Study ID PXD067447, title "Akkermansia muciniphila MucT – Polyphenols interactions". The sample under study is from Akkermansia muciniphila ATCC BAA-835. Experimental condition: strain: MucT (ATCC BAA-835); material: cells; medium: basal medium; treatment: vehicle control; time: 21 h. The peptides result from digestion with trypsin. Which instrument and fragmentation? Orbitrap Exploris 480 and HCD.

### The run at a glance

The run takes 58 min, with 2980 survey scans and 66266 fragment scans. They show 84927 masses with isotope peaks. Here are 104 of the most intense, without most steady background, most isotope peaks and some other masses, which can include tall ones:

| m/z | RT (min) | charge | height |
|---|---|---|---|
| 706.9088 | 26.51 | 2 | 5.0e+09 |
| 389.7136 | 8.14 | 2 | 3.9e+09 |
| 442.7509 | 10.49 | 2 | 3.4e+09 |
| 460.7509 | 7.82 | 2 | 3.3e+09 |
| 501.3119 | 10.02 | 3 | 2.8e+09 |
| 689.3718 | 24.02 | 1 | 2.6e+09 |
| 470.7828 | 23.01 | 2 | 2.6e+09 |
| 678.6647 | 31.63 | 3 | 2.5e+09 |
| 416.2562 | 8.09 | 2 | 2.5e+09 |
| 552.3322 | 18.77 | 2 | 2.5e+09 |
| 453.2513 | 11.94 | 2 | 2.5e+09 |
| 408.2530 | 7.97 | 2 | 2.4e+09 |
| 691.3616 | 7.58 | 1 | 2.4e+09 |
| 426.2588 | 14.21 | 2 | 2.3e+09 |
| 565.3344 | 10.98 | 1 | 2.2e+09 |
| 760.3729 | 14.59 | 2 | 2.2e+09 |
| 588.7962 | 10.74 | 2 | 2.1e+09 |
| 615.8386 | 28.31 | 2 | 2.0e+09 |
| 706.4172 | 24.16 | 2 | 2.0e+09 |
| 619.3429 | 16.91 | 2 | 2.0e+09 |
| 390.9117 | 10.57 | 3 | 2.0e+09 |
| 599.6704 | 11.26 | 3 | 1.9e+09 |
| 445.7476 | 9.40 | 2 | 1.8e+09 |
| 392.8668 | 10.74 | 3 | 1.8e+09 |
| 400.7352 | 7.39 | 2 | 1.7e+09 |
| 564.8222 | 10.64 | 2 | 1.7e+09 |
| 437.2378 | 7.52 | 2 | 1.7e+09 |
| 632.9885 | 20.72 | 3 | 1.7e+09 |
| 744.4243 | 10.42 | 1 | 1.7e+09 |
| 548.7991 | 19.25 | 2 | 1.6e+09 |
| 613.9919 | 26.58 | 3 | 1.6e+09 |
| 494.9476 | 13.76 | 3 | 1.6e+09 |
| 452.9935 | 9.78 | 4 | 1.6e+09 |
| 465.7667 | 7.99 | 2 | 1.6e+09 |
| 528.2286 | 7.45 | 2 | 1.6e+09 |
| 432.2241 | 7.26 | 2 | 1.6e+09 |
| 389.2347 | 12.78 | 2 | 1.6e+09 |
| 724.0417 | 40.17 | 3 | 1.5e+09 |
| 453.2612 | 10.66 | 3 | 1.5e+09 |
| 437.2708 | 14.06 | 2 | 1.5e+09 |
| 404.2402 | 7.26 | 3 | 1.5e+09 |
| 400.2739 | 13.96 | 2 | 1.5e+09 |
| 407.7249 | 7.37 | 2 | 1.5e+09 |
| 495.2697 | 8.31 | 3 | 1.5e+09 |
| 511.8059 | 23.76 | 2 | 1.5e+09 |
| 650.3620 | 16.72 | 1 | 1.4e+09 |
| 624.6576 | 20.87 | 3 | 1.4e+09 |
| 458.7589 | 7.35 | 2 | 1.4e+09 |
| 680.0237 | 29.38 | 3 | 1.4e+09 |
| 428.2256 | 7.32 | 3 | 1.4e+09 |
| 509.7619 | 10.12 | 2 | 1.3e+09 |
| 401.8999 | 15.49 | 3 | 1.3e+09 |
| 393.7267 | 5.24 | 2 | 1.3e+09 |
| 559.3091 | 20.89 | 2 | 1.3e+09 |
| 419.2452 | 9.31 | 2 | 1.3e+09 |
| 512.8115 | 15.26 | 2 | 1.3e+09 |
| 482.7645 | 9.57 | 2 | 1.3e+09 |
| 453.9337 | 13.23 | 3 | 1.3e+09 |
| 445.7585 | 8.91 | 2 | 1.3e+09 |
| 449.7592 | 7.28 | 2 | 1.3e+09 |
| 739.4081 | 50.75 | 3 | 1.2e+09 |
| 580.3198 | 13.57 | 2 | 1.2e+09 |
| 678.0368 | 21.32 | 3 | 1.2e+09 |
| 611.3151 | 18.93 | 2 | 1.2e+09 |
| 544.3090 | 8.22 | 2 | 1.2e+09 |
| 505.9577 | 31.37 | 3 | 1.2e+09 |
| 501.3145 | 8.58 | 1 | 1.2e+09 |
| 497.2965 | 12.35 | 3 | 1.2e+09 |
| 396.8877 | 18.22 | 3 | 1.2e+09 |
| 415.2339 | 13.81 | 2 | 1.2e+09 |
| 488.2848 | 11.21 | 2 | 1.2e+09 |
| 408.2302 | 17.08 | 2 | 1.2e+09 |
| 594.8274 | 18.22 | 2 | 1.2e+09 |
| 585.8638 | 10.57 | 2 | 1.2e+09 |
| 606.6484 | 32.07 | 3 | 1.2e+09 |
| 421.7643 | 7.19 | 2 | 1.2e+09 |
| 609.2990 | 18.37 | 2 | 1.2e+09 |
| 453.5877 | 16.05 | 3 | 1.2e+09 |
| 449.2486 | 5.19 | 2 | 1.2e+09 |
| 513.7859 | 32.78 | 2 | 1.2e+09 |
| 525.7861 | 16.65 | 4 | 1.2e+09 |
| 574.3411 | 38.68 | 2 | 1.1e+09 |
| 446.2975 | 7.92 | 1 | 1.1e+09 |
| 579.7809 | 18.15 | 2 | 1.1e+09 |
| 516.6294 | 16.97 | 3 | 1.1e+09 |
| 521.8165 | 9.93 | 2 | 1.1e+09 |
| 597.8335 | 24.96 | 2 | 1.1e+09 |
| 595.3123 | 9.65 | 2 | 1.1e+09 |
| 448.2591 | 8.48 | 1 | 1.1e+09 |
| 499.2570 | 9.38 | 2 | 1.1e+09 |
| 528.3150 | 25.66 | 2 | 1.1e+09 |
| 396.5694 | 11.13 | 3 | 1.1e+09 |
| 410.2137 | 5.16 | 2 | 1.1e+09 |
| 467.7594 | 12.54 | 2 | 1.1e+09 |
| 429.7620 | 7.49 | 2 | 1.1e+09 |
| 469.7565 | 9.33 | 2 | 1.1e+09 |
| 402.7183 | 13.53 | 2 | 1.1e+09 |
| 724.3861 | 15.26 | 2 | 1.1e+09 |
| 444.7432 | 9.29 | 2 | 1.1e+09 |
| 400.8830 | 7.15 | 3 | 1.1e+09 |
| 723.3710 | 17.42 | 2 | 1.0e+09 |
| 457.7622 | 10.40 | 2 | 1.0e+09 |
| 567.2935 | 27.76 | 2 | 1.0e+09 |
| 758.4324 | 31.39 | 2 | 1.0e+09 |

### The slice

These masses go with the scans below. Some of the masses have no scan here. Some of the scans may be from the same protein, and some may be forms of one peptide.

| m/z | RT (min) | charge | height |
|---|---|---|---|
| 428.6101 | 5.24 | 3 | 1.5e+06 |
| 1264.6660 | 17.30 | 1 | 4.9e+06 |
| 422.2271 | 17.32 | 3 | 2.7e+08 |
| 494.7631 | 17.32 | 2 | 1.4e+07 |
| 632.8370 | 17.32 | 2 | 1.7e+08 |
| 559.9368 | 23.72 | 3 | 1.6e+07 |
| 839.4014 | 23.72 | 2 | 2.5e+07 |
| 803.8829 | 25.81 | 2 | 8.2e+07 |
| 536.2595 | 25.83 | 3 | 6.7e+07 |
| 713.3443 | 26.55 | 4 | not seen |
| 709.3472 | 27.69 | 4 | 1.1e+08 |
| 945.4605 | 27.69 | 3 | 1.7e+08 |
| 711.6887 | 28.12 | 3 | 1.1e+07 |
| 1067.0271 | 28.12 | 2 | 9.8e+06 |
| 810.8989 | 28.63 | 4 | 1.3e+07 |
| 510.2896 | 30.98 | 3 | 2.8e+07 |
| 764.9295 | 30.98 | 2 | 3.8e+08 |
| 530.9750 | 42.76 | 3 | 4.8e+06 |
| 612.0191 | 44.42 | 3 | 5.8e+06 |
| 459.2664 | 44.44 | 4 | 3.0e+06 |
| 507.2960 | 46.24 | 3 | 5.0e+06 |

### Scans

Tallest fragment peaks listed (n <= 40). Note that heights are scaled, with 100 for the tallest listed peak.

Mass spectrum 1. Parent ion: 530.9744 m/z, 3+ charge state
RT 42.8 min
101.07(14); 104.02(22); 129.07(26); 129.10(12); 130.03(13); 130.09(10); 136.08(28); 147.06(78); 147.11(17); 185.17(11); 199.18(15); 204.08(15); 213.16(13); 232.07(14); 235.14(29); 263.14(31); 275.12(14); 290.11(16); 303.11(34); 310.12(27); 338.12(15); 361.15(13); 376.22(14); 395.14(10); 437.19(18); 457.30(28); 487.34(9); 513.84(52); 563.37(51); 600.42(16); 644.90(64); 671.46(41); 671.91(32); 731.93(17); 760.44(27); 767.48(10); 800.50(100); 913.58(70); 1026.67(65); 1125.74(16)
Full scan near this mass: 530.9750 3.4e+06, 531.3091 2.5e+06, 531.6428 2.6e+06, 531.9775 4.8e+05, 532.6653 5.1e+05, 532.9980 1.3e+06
Annotation:
- 101.07: a2
- 129.07: b2
- 129.10: y1-H2O
- 130.09: y1-NH3
- 136.08: imm(Y)
- 147.11: y1
- 185.17: VL-CO internal
- 204.08: GC[+71.0371]-CO internal
- 213.16: VL internal
- 232.07: GC[+71.0371] internal
- 235.14: YV-CO internal
- 263.14: YV internal
- 275.12: a3
- 303.11: b3
- 310.12: C[+71.0371]Y-CO internal
- 338.12: C[+71.0371]Y internal
- 376.22: YVL internal
- 395.14: GC[+71.0371]Y internal
- 437.19: C[+71.0371]YV internal
- 457.30: y8(2+)
- 487.34: y4
- 513.84: y9(2+)
- 563.37: y10(2+)
- 600.42: y5
- 644.90: y11(2+)
- 671.46: y6
- 731.93: y12(2+)
- 760.44: y13(2+)
- 800.50: y7
- 913.58: y8
- 1026.67: y9
- 1125.74: y10
Best candidate: AGC[+71.0371]YVLIEALRAIK
Chance of being right: 90%

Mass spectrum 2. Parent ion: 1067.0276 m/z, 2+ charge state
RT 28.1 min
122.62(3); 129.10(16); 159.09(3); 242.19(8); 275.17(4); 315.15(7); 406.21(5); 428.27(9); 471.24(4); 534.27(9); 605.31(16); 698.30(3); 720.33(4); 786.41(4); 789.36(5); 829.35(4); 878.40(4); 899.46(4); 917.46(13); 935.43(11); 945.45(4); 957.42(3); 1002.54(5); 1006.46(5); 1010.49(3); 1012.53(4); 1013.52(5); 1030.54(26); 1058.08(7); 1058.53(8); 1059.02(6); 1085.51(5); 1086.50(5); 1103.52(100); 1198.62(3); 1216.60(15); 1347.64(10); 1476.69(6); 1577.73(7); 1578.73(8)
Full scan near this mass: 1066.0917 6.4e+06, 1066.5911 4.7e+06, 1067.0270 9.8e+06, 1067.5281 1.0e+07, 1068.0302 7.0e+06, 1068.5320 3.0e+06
Annotation:
- 129.10: y1-H2O
- 159.09: imm(W)
- 242.19: b2
- 275.17: y2
- 315.15: WQ internal
- 406.21: y3
- 428.27: b3
- 534.27: y5
- 605.31: y6
- 720.33: y7
- 786.41: b6
- 789.36: y16(2+)
- 878.40: y9
- 917.46: b7
- 935.43: y10
- 1002.54: a8
- 1006.46: y11
- 1010.49: y19(2+)
- 1012.53: b8-H2O
- 1013.52: b8-NH3
- 1030.54: b8
- 1085.51: y12-H2O
- 1086.50: y12-NH3
- 1103.52: y12
- 1198.62: b10
- 1216.60: y13
- 1347.64: y14
- 1476.69: y15
- 1577.73: y16
- 1578.73: y16 13C
Best candidate: IKWQTEMLPAGGTDAGAMQK
Chance of being right: 99%

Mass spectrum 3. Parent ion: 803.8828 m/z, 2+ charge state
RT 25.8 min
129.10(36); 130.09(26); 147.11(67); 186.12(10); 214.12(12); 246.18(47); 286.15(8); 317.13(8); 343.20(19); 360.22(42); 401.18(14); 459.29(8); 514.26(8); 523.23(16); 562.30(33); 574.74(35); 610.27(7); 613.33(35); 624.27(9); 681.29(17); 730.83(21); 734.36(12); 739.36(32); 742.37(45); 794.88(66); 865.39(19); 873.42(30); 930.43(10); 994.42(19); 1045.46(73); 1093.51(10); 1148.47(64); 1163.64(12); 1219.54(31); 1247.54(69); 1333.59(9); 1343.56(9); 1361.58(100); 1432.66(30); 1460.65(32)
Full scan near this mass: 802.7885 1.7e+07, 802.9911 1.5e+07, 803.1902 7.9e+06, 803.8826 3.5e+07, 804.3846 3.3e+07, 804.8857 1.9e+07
Annotation:
- 129.10: y1-H2O
- 130.09: y1-NH3
- 147.11: y1
- 186.12: VN-CO internal
- 214.12: VN internal
- 246.18: y2
- 286.15: b2
- 317.13: CVN internal
- 343.20: y3-NH3
- 360.22: y3
- 401.18: b3
- 459.29: y4
- 514.26: b4
- 523.23: b9(2+)
- 562.30: y5
- 574.74: b10(2+)
- 613.33: b5
- 624.27: b11(2+)
- 681.29: b12(2+)
- 730.83: b13(2+)
- 734.36: y7
- 739.36: y13(2+)
- 742.37: b6
- 794.88: parent-H2O(2+)
- 865.39: y8
- 873.42: b7
- 930.43: b8
- 1045.46: b9
- 1093.51: y10
- 1148.47: b10
- 1219.54: a11
- 1247.54: b11
- 1333.59: a12
- 1343.56: b12-H2O
- 1361.58: b12
- 1432.66: a13
- 1460.65: b13
Best candidate: ERDLVEMGDCVNVK
Chance of being right: 99%

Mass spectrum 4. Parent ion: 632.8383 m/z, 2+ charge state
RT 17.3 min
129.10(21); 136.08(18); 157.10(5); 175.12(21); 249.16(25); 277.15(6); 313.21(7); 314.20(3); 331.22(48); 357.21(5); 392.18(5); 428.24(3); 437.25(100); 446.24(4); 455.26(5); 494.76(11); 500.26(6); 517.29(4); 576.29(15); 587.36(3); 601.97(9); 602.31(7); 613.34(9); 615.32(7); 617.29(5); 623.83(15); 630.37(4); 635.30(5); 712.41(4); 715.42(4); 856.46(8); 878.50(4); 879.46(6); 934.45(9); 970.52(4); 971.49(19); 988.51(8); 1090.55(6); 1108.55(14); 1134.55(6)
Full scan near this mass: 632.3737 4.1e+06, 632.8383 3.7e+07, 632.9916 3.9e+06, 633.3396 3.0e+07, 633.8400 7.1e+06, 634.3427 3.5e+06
Annotation:
- 136.08: imm(Y)
- 175.12: y1
- 249.16: a2
- 277.15: b2
- 313.21: y2-H2O
- 314.20: y2-NH3
- 331.22: y2
- 357.21: GSVI internal
- 392.18: b3
- 428.24: y3-H2O
- 437.25: y8(2+)
- 446.24: y3
- 494.76: y9(2+)
- 500.26: y4-NH3
- 517.29: y4
- 576.29: y10(2+)
- 613.34: y5-NH3
- 617.29: b6-H2O
- 623.83: parent-H2O(2+)
- 630.37: y5
- 635.30: b6
- 712.41: y6-NH3
- 856.46: y8-NH3
- 934.45: b9
- 970.52: y9-H2O
- 971.49: y9-NH3
- 988.51: y9
- 1090.55: b10
- 1134.55: y10-NH3
Best candidate: LYDGSVIADRR
Chance of being right: 99%

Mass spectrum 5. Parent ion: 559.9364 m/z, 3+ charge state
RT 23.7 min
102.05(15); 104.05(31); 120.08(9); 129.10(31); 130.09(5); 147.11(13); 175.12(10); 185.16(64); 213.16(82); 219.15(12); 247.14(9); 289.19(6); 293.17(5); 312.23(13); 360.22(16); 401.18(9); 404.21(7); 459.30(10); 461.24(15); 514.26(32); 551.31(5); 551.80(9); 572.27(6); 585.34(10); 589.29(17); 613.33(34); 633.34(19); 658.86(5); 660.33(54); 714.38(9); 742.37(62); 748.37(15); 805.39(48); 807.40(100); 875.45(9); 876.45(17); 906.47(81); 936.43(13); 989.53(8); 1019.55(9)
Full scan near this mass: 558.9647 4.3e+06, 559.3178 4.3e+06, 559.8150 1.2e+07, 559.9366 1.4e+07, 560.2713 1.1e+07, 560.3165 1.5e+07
Against scan 3, this peptide measures about 71.04 Da heavier. Shared peaks include that scan's b3, b4, b5, b6, y1, y3 and y4. Moved by the same mass: that scan's y5 to 633.34, y7 to 805.39, y8 to 936.43.
Annotation:
- 102.05: a1
- 104.05: imm(M)
- 129.10: y1-H2O
- 130.09: y1-NH3
- 147.11: y1
- 360.22: y3
- 401.18: b3
- 459.30: y4
- 514.26: b4
- 585.34: a5
- 613.33: b5
- 633.34: y5
- 714.38: a6
- 742.37: b6
- 748.37: y6
- 805.39: y7
- 936.43: y8
Best candidate: ERDLVEMGDC[+71.0371]VNVK
Chance of being right: 90%

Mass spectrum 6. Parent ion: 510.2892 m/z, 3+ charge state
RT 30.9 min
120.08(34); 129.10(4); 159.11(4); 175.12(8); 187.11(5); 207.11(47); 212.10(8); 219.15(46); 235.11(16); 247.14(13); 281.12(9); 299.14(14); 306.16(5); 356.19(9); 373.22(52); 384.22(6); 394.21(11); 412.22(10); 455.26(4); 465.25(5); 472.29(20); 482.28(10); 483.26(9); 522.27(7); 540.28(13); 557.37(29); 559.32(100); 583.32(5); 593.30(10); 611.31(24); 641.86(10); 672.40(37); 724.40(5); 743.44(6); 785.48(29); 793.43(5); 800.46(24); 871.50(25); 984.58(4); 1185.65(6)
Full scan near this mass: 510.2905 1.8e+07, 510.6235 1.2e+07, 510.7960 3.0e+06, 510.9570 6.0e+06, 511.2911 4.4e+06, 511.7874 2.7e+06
Annotation:
- 120.08: imm(F)
- 175.12: y1
- 187.11: y3(2+)
- 212.10: PGG internal
- 219.15: a2
- 247.14: b2
- 299.14: PGGS internal
- 356.19: y3-NH3
- 373.22: y3
- 412.22: PGGSI internal
- 455.26: y4-NH3
- 472.29: y4
- 483.26: PGGSIA internal
- 559.32: y5
- 641.86: y14(2+)
- 672.40: y6
- 743.44: y7
- 800.46: y8
- 871.50: y9
- 984.58: y10
- 1185.65: y13
Best candidate: FVPGGSIAGAISVPTR
Chance of being right: 99%

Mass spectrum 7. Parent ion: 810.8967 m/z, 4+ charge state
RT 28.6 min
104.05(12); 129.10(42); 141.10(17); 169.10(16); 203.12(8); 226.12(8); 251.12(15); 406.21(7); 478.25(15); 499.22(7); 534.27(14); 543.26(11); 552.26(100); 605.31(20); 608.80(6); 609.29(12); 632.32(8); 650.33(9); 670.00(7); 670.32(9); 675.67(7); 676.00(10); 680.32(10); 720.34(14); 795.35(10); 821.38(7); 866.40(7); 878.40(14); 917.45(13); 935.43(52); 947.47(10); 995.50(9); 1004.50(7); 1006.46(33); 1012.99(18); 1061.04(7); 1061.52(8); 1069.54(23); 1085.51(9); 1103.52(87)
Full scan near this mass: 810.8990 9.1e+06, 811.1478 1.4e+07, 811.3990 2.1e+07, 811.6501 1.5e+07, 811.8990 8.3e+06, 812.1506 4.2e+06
Relative to scan 2, this peptide measures about 1107.52 Da heavier. Recurring here: that scan's y3, y5, y6, y7, y9, y10, y11 and y12.
Annotation:
- 104.05: imm(M)
- 129.10: y1-H2O
- 141.10: PA-CO internal
- 169.10: PA internal
- 226.12: PAG internal
- 251.12: a2
- 406.21: y3
- 478.25: b4
- 499.22: PAGGTD internal
- 534.27: y5
- 543.26: y12-H2O(2+)
- 552.26: y12(2+)
- 605.31: y6
- 608.80: y13(2+)
- 609.29: b5
- 675.67: b17(3+)
- 676.00: b17(3+) 13C
- 680.32: b6
- 720.34: y7
- 795.35: b7
- 821.38: y8
- 878.40: y9
- 935.43: y10
- 947.47: b16(2+)
- 1006.46: y11
- 1012.99: b17(2+)
- 1069.54: b18(2+)
- 1085.51: y12-H2O
- 1103.52: y12
Best candidate: FMKAMADANKIKWQTEMLPAGGTDAGAMQK
Chance of being right: 99%

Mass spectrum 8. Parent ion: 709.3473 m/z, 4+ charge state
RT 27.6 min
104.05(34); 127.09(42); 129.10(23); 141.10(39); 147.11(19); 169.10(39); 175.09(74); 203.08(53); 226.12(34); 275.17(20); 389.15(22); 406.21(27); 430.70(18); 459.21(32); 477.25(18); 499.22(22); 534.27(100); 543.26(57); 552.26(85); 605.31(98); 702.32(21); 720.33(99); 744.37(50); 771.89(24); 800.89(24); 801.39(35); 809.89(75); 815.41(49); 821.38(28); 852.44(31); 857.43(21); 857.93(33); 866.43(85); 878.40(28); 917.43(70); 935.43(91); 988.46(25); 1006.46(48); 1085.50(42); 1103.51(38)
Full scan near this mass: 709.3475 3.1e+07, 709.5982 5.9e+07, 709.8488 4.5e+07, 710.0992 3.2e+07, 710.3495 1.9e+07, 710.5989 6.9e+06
Against scan 7, the neutral mass is about 406.20 Da lighter. The peaks in common include scan 7's y6, y7, y8, y9, y10, y11, y12 and y12(2+). Shifted by that mass, divided by the ion's charge: that scan's b7 to 389.15 (b4 here), b16(2+) to 744.37 (b13(2+) here), b17(2+) to 809.89 (b14(2+) here), b18(2+) to 866.43 (b15(2+) here).
Annotation:
- 104.05: imm(M)
- 129.10: y1-H2O
- 141.10: PA-CO internal
- 147.11: y1
- 169.10: PA internal
- 175.09: a2
- 203.08: b2
- 226.12: PAG internal
- 275.17: y2
- 389.15: b4
- 406.21: y3
- 430.70: y9-H2O(2+)
- 459.21: y10-H2O(2+)
- 477.25: y4
- 499.22: PAGGTD internal
- 534.27: y5
- 543.26: y12-H2O(2+)
- 552.26: y12(2+)
- 605.31: y6
- 702.32: b7
- 720.33: y7
- 744.37: b13(2+)
- 809.89: b14(2+)
- 815.41: b8
- 821.38: y8
- 857.43: b15-H2O(2+)
- 857.93: b15-H2O(2+) 13C
- 866.43: b15(2+)
- 878.40: y9
- 935.43: y10
- 988.46: y11-H2O
- 1006.46: y11
- 1085.50: y12-H2O
- 1103.51: y12
Best candidate: AMADANKIKWQTEMLPAGGTDAGAMQK
Chance of being right: 99%

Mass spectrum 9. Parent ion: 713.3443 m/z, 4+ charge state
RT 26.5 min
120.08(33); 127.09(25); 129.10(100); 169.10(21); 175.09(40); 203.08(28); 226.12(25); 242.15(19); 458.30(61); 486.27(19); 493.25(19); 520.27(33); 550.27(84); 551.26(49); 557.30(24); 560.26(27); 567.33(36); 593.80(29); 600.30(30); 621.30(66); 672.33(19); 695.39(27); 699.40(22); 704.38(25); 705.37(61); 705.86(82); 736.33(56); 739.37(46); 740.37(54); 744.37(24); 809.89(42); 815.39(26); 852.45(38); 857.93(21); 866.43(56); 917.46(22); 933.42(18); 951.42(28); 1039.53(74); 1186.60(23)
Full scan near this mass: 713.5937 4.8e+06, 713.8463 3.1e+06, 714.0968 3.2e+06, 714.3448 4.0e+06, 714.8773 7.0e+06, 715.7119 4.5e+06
Against scan 8, the neutral mass is about 15.99 Da heavier. Shared peaks include that scan's b2, b13(2+), b14(2+) and b15(2+). Moved by the same mass: scan 8's y4 to 493.25, y5 to 550.27, y6 to 621.30, y7 to 736.33, y10 to 951.42.
Annotation:
- 129.10: y1-H2O
- 175.09: a2
- 203.08: b2
- 226.12: PAG internal
- 486.27: y5-CH4SO
- 493.25: y4
- 550.27: y5
- 551.26: y12-H2O(2+)
- 557.30: y6-CH4SO
- 560.26: y12(2+)
- 621.30: y6
- 672.33: y7-CH4SO
- 736.33: y7
- 744.37: b13(2+)
- 809.89: b14(2+)
- 857.93: b15-NH3(2+)
- 866.43: b15(2+)
- 933.42: y10-H2O
- 951.42: y10
Best candidate: AMADANKIKWQTEMLPAGGTDAGAM[+15.9949]QK
Chance of being right: 90%

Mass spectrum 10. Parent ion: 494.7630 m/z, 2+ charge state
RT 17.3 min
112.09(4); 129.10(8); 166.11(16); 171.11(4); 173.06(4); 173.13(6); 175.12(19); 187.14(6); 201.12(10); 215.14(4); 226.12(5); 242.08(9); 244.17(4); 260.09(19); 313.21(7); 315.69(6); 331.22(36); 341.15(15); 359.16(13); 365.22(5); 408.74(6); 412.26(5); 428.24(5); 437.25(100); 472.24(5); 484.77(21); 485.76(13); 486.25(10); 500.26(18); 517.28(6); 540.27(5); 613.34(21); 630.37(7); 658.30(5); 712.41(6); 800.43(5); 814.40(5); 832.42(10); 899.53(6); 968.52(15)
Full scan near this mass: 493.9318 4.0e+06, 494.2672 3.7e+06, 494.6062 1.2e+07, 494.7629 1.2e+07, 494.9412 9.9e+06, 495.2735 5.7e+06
Compared with scan 4, the neutral mass is about 276.15 Da lighter. The two peak together, so the shorter may have broken off the longer in the ion source. Recurring here: scan 4's y1, y2, y4, y5 and y8(2+). Shifted by that mass: scan 4's b6 to 359.16 (b4 here), b9 to 658.30 (b7 here), b10 to 814.40 (b8 here).
Annotation:
- 112.09: imm(R-NH3)
- 173.06: b2
- 175.12: y1
- 242.08: b3-H2O
- 260.09: b3
- 313.21: y2-H2O
- 315.69: y5(2+)
- 331.22: y2
- 341.15: b4-H2O
- 359.16: b4
- 365.22: y6(2+)
- 408.74: y7(2+)
- 437.25: y8(2+)
- 472.24: b5
- 485.76: parent-H2O(2+)
- 486.25: parent-NH3(2+)
- 500.26: y4-NH3
- 517.28: y4
- 613.34: y5-NH3
- 630.37: y5
- 658.30: b7
- 712.41: y6-NH3
- 814.40: b8
Best candidate: DGSVIADRR
Chance of being right: 99%

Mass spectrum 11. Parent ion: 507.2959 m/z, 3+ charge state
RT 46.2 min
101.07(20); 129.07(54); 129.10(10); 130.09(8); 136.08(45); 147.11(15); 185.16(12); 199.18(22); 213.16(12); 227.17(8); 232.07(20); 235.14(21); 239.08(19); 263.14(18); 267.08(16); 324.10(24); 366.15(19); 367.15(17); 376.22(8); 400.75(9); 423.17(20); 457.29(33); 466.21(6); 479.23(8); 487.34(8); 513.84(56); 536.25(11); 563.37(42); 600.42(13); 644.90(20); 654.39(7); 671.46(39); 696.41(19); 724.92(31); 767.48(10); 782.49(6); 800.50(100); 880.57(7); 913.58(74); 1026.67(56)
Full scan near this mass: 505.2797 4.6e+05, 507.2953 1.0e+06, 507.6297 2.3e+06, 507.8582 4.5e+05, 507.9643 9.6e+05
Relative to scan 1, this peptide measures about 71.04 Da lighter. The peaks in common include that scan's y6, y7, y8, y8(2+), y9, y9(2+), y10(2+) and y11(2+). Moved by the same mass, divided by the ion's charge: that scan's b3 to 232.07, y12(2+) to 696.41, y13(2+) to 724.92.
Annotation:
- 101.07: a2
- 129.07: b2
- 129.10: y1-H2O
- 130.09: y1-NH3
- 136.08: imm(Y)
- 147.11: y1
- 185.16: VL-CO internal
- 199.18: LI-CO internal
- 213.16: VL internal
- 227.17: LI internal
- 232.07: b3
- 235.14: YV-CO internal
- 239.08: CY-CO internal
- 263.14: YV internal
- 267.08: CY internal
- 324.10: GCY internal
- 366.15: CYV internal
- 376.22: YVL internal
- 400.75: y7(2+)
- 423.17: GCYV internal
- 457.29: y8(2+)
- 479.23: CYVL internal
- 487.34: y4
- 513.84: y9(2+)
- 563.37: y10(2+)
- 600.42: y5
- 644.90: y11(2+)
- 671.46: y6
- 696.41: y12(2+)
- 724.92: y13(2+)
- 782.49: y7-H2O
- 800.50: y7
- 913.58: y8
- 1026.67: y9
Best candidate: AGCYVLIEALRAIK
Chance of being right: 99%

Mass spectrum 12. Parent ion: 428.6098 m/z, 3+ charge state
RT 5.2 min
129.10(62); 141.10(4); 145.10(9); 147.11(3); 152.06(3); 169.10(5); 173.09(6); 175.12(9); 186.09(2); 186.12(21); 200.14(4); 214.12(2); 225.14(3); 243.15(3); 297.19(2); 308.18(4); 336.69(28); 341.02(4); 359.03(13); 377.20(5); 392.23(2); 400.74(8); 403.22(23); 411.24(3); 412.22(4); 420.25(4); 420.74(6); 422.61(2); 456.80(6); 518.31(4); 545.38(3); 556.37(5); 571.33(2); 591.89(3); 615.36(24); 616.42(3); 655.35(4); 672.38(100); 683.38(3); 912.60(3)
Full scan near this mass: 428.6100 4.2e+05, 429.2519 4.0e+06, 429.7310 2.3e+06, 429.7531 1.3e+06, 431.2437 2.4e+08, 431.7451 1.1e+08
Annotation:
- 129.10: y1-H2O
- 145.10: a2
- 147.11: y1
- 173.09: b2
- 422.61: parent-H2O(3+)
- 456.80: y9(2+)
- 545.38: y5
- 556.37: y11(2+)
- 591.89: y12(2+)
- 912.60: y9
Best candidate: TAAKPAKAAAKKK
Chance of being right: 90%
Further peaks fit a co-eluting peptide: GKGPSQKR, 2+, precursor 429.25. Ions: y1 175.12, b2 186.12, b3 243.15, y4 518.31, y5 615.36, y6 672.38, b7 683.38

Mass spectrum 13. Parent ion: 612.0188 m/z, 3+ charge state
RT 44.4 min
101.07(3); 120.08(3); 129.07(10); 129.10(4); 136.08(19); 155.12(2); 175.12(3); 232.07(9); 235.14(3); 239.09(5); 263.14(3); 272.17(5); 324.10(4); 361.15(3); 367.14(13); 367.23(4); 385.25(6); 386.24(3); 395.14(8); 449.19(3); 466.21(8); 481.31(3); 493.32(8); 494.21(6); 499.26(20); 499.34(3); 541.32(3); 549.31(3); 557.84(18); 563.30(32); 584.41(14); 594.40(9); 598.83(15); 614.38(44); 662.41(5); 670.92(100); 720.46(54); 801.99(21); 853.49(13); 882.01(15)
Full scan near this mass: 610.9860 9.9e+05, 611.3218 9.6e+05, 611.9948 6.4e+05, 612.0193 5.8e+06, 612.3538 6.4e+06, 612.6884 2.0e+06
Compared with scan 11, the neutral mass is about 314.17 Da heavier. Recurring here: scan 11's b2 and b3. Shifted by that mass, divided by the ion's charge: that scan's y7(2+) to 557.84 (y10(2+) here), y8(2+) to 614.38 (y11(2+) here), y9(2+) to 670.92 (y12(2+) here), y10(2+) to 720.46 (y13(2+) here), y11(2+) to 801.99 (y14(2+) here).
Annotation:
- 101.07: a2
- 129.07: b2
- 136.08: imm(Y)
- 175.12: y1
- 232.07: b3
- 235.14: YV-CO internal
- 263.14: YV internal
- 324.10: GCY internal
- 367.14: a4
- 395.14: b4
- 466.21: a5
- 493.32: y9(2+)
- 494.21: b5
- 557.84: y10(2+)
- 614.38: y11(2+)
- 662.41: y12-NH3(2+)
- 670.92: y12(2+)
- 720.46: y13(2+)
- 801.99: y14(2+)
- 853.49: y15(2+)
- 882.01: y16(2+)
Best candidate: AGCYVLIEALRAIKASR
Chance of being right: 99%

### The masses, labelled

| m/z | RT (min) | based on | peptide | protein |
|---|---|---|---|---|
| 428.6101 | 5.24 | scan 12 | TAAKPAKAAAKKK | Peptidase M42 family protein (B2UQG5) |
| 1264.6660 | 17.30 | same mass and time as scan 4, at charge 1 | LYDGSVIADRR | Peptidase M42 family protein (B2UQG5) |
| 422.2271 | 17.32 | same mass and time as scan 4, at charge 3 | LYDGSVIADRR | Peptidase M42 family protein (B2UQG5) |
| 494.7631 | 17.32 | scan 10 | DGSVIADRR | Peptidase M42 family protein (B2UQG5) |
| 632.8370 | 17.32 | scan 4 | LYDGSVIADRR | Peptidase M42 family protein (B2UQG5) |
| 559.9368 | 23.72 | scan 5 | ERDLVEMGDC[+71.0371]VNVK | Peptidase M42 family protein (B2UQG5) |
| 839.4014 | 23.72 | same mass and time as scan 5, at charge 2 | ERDLVEMGDC[+71.0371]VNVK | Peptidase M42 family protein (B2UQG5) |
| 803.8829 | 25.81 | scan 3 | ERDLVEMGDCVNVK | Peptidase M42 family protein (B2UQG5) |
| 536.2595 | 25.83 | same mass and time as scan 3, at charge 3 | ERDLVEMGDCVNVK | Peptidase M42 family protein (B2UQG5) |
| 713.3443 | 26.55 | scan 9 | AMADANKIKWQTEMLPAGGTDAGAM[+15.9949]QK | Peptidase M42 family protein (B2UQG5) |
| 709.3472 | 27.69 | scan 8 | AMADANKIKWQTEMLPAGGTDAGAMQK | Peptidase M42 family protein (B2UQG5) |
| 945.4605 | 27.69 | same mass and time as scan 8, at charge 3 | AMADANKIKWQTEMLPAGGTDAGAMQK | Peptidase M42 family protein (B2UQG5) |
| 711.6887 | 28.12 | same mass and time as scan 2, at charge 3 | IKWQTEMLPAGGTDAGAMQK | Peptidase M42 family protein (B2UQG5) |
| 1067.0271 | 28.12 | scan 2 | IKWQTEMLPAGGTDAGAMQK | Peptidase M42 family protein (B2UQG5) |
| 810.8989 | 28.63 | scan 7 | FMKAMADANKIKWQTEMLPAGGTDAGAMQK | Peptidase M42 family protein (B2UQG5) |
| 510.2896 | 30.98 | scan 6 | FVPGGSIAGAISVPTR | Peptidase M42 family protein (B2UQG5) |
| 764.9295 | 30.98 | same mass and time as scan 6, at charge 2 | FVPGGSIAGAISVPTR | Peptidase M42 family protein (B2UQG5) |
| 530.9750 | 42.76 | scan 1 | AGC[+71.0371]YVLIEALRAIK | Peptidase M42 family protein (B2UQG5) |
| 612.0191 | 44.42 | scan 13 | AGCYVLIEALRAIKASR | Peptidase M42 family protein (B2UQG5) |
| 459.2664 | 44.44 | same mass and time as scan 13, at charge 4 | AGCYVLIEALRAIKASR | Peptidase M42 family protein (B2UQG5) |
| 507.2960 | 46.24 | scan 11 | AGCYVLIEALRAIK | Peptidase M42 family protein (B2UQG5) |

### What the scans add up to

- Scans 1, 2, 3, 4, 5, 6, 7, 8, 9, 10, 11, 12 and 13: 10 peptides of Peptidase M42 family protein (Amuc_0867, B2UQG5). These scans cover residues 156-169, 175-191, 256-266, 270-315 and 367-379 of its 382 residues.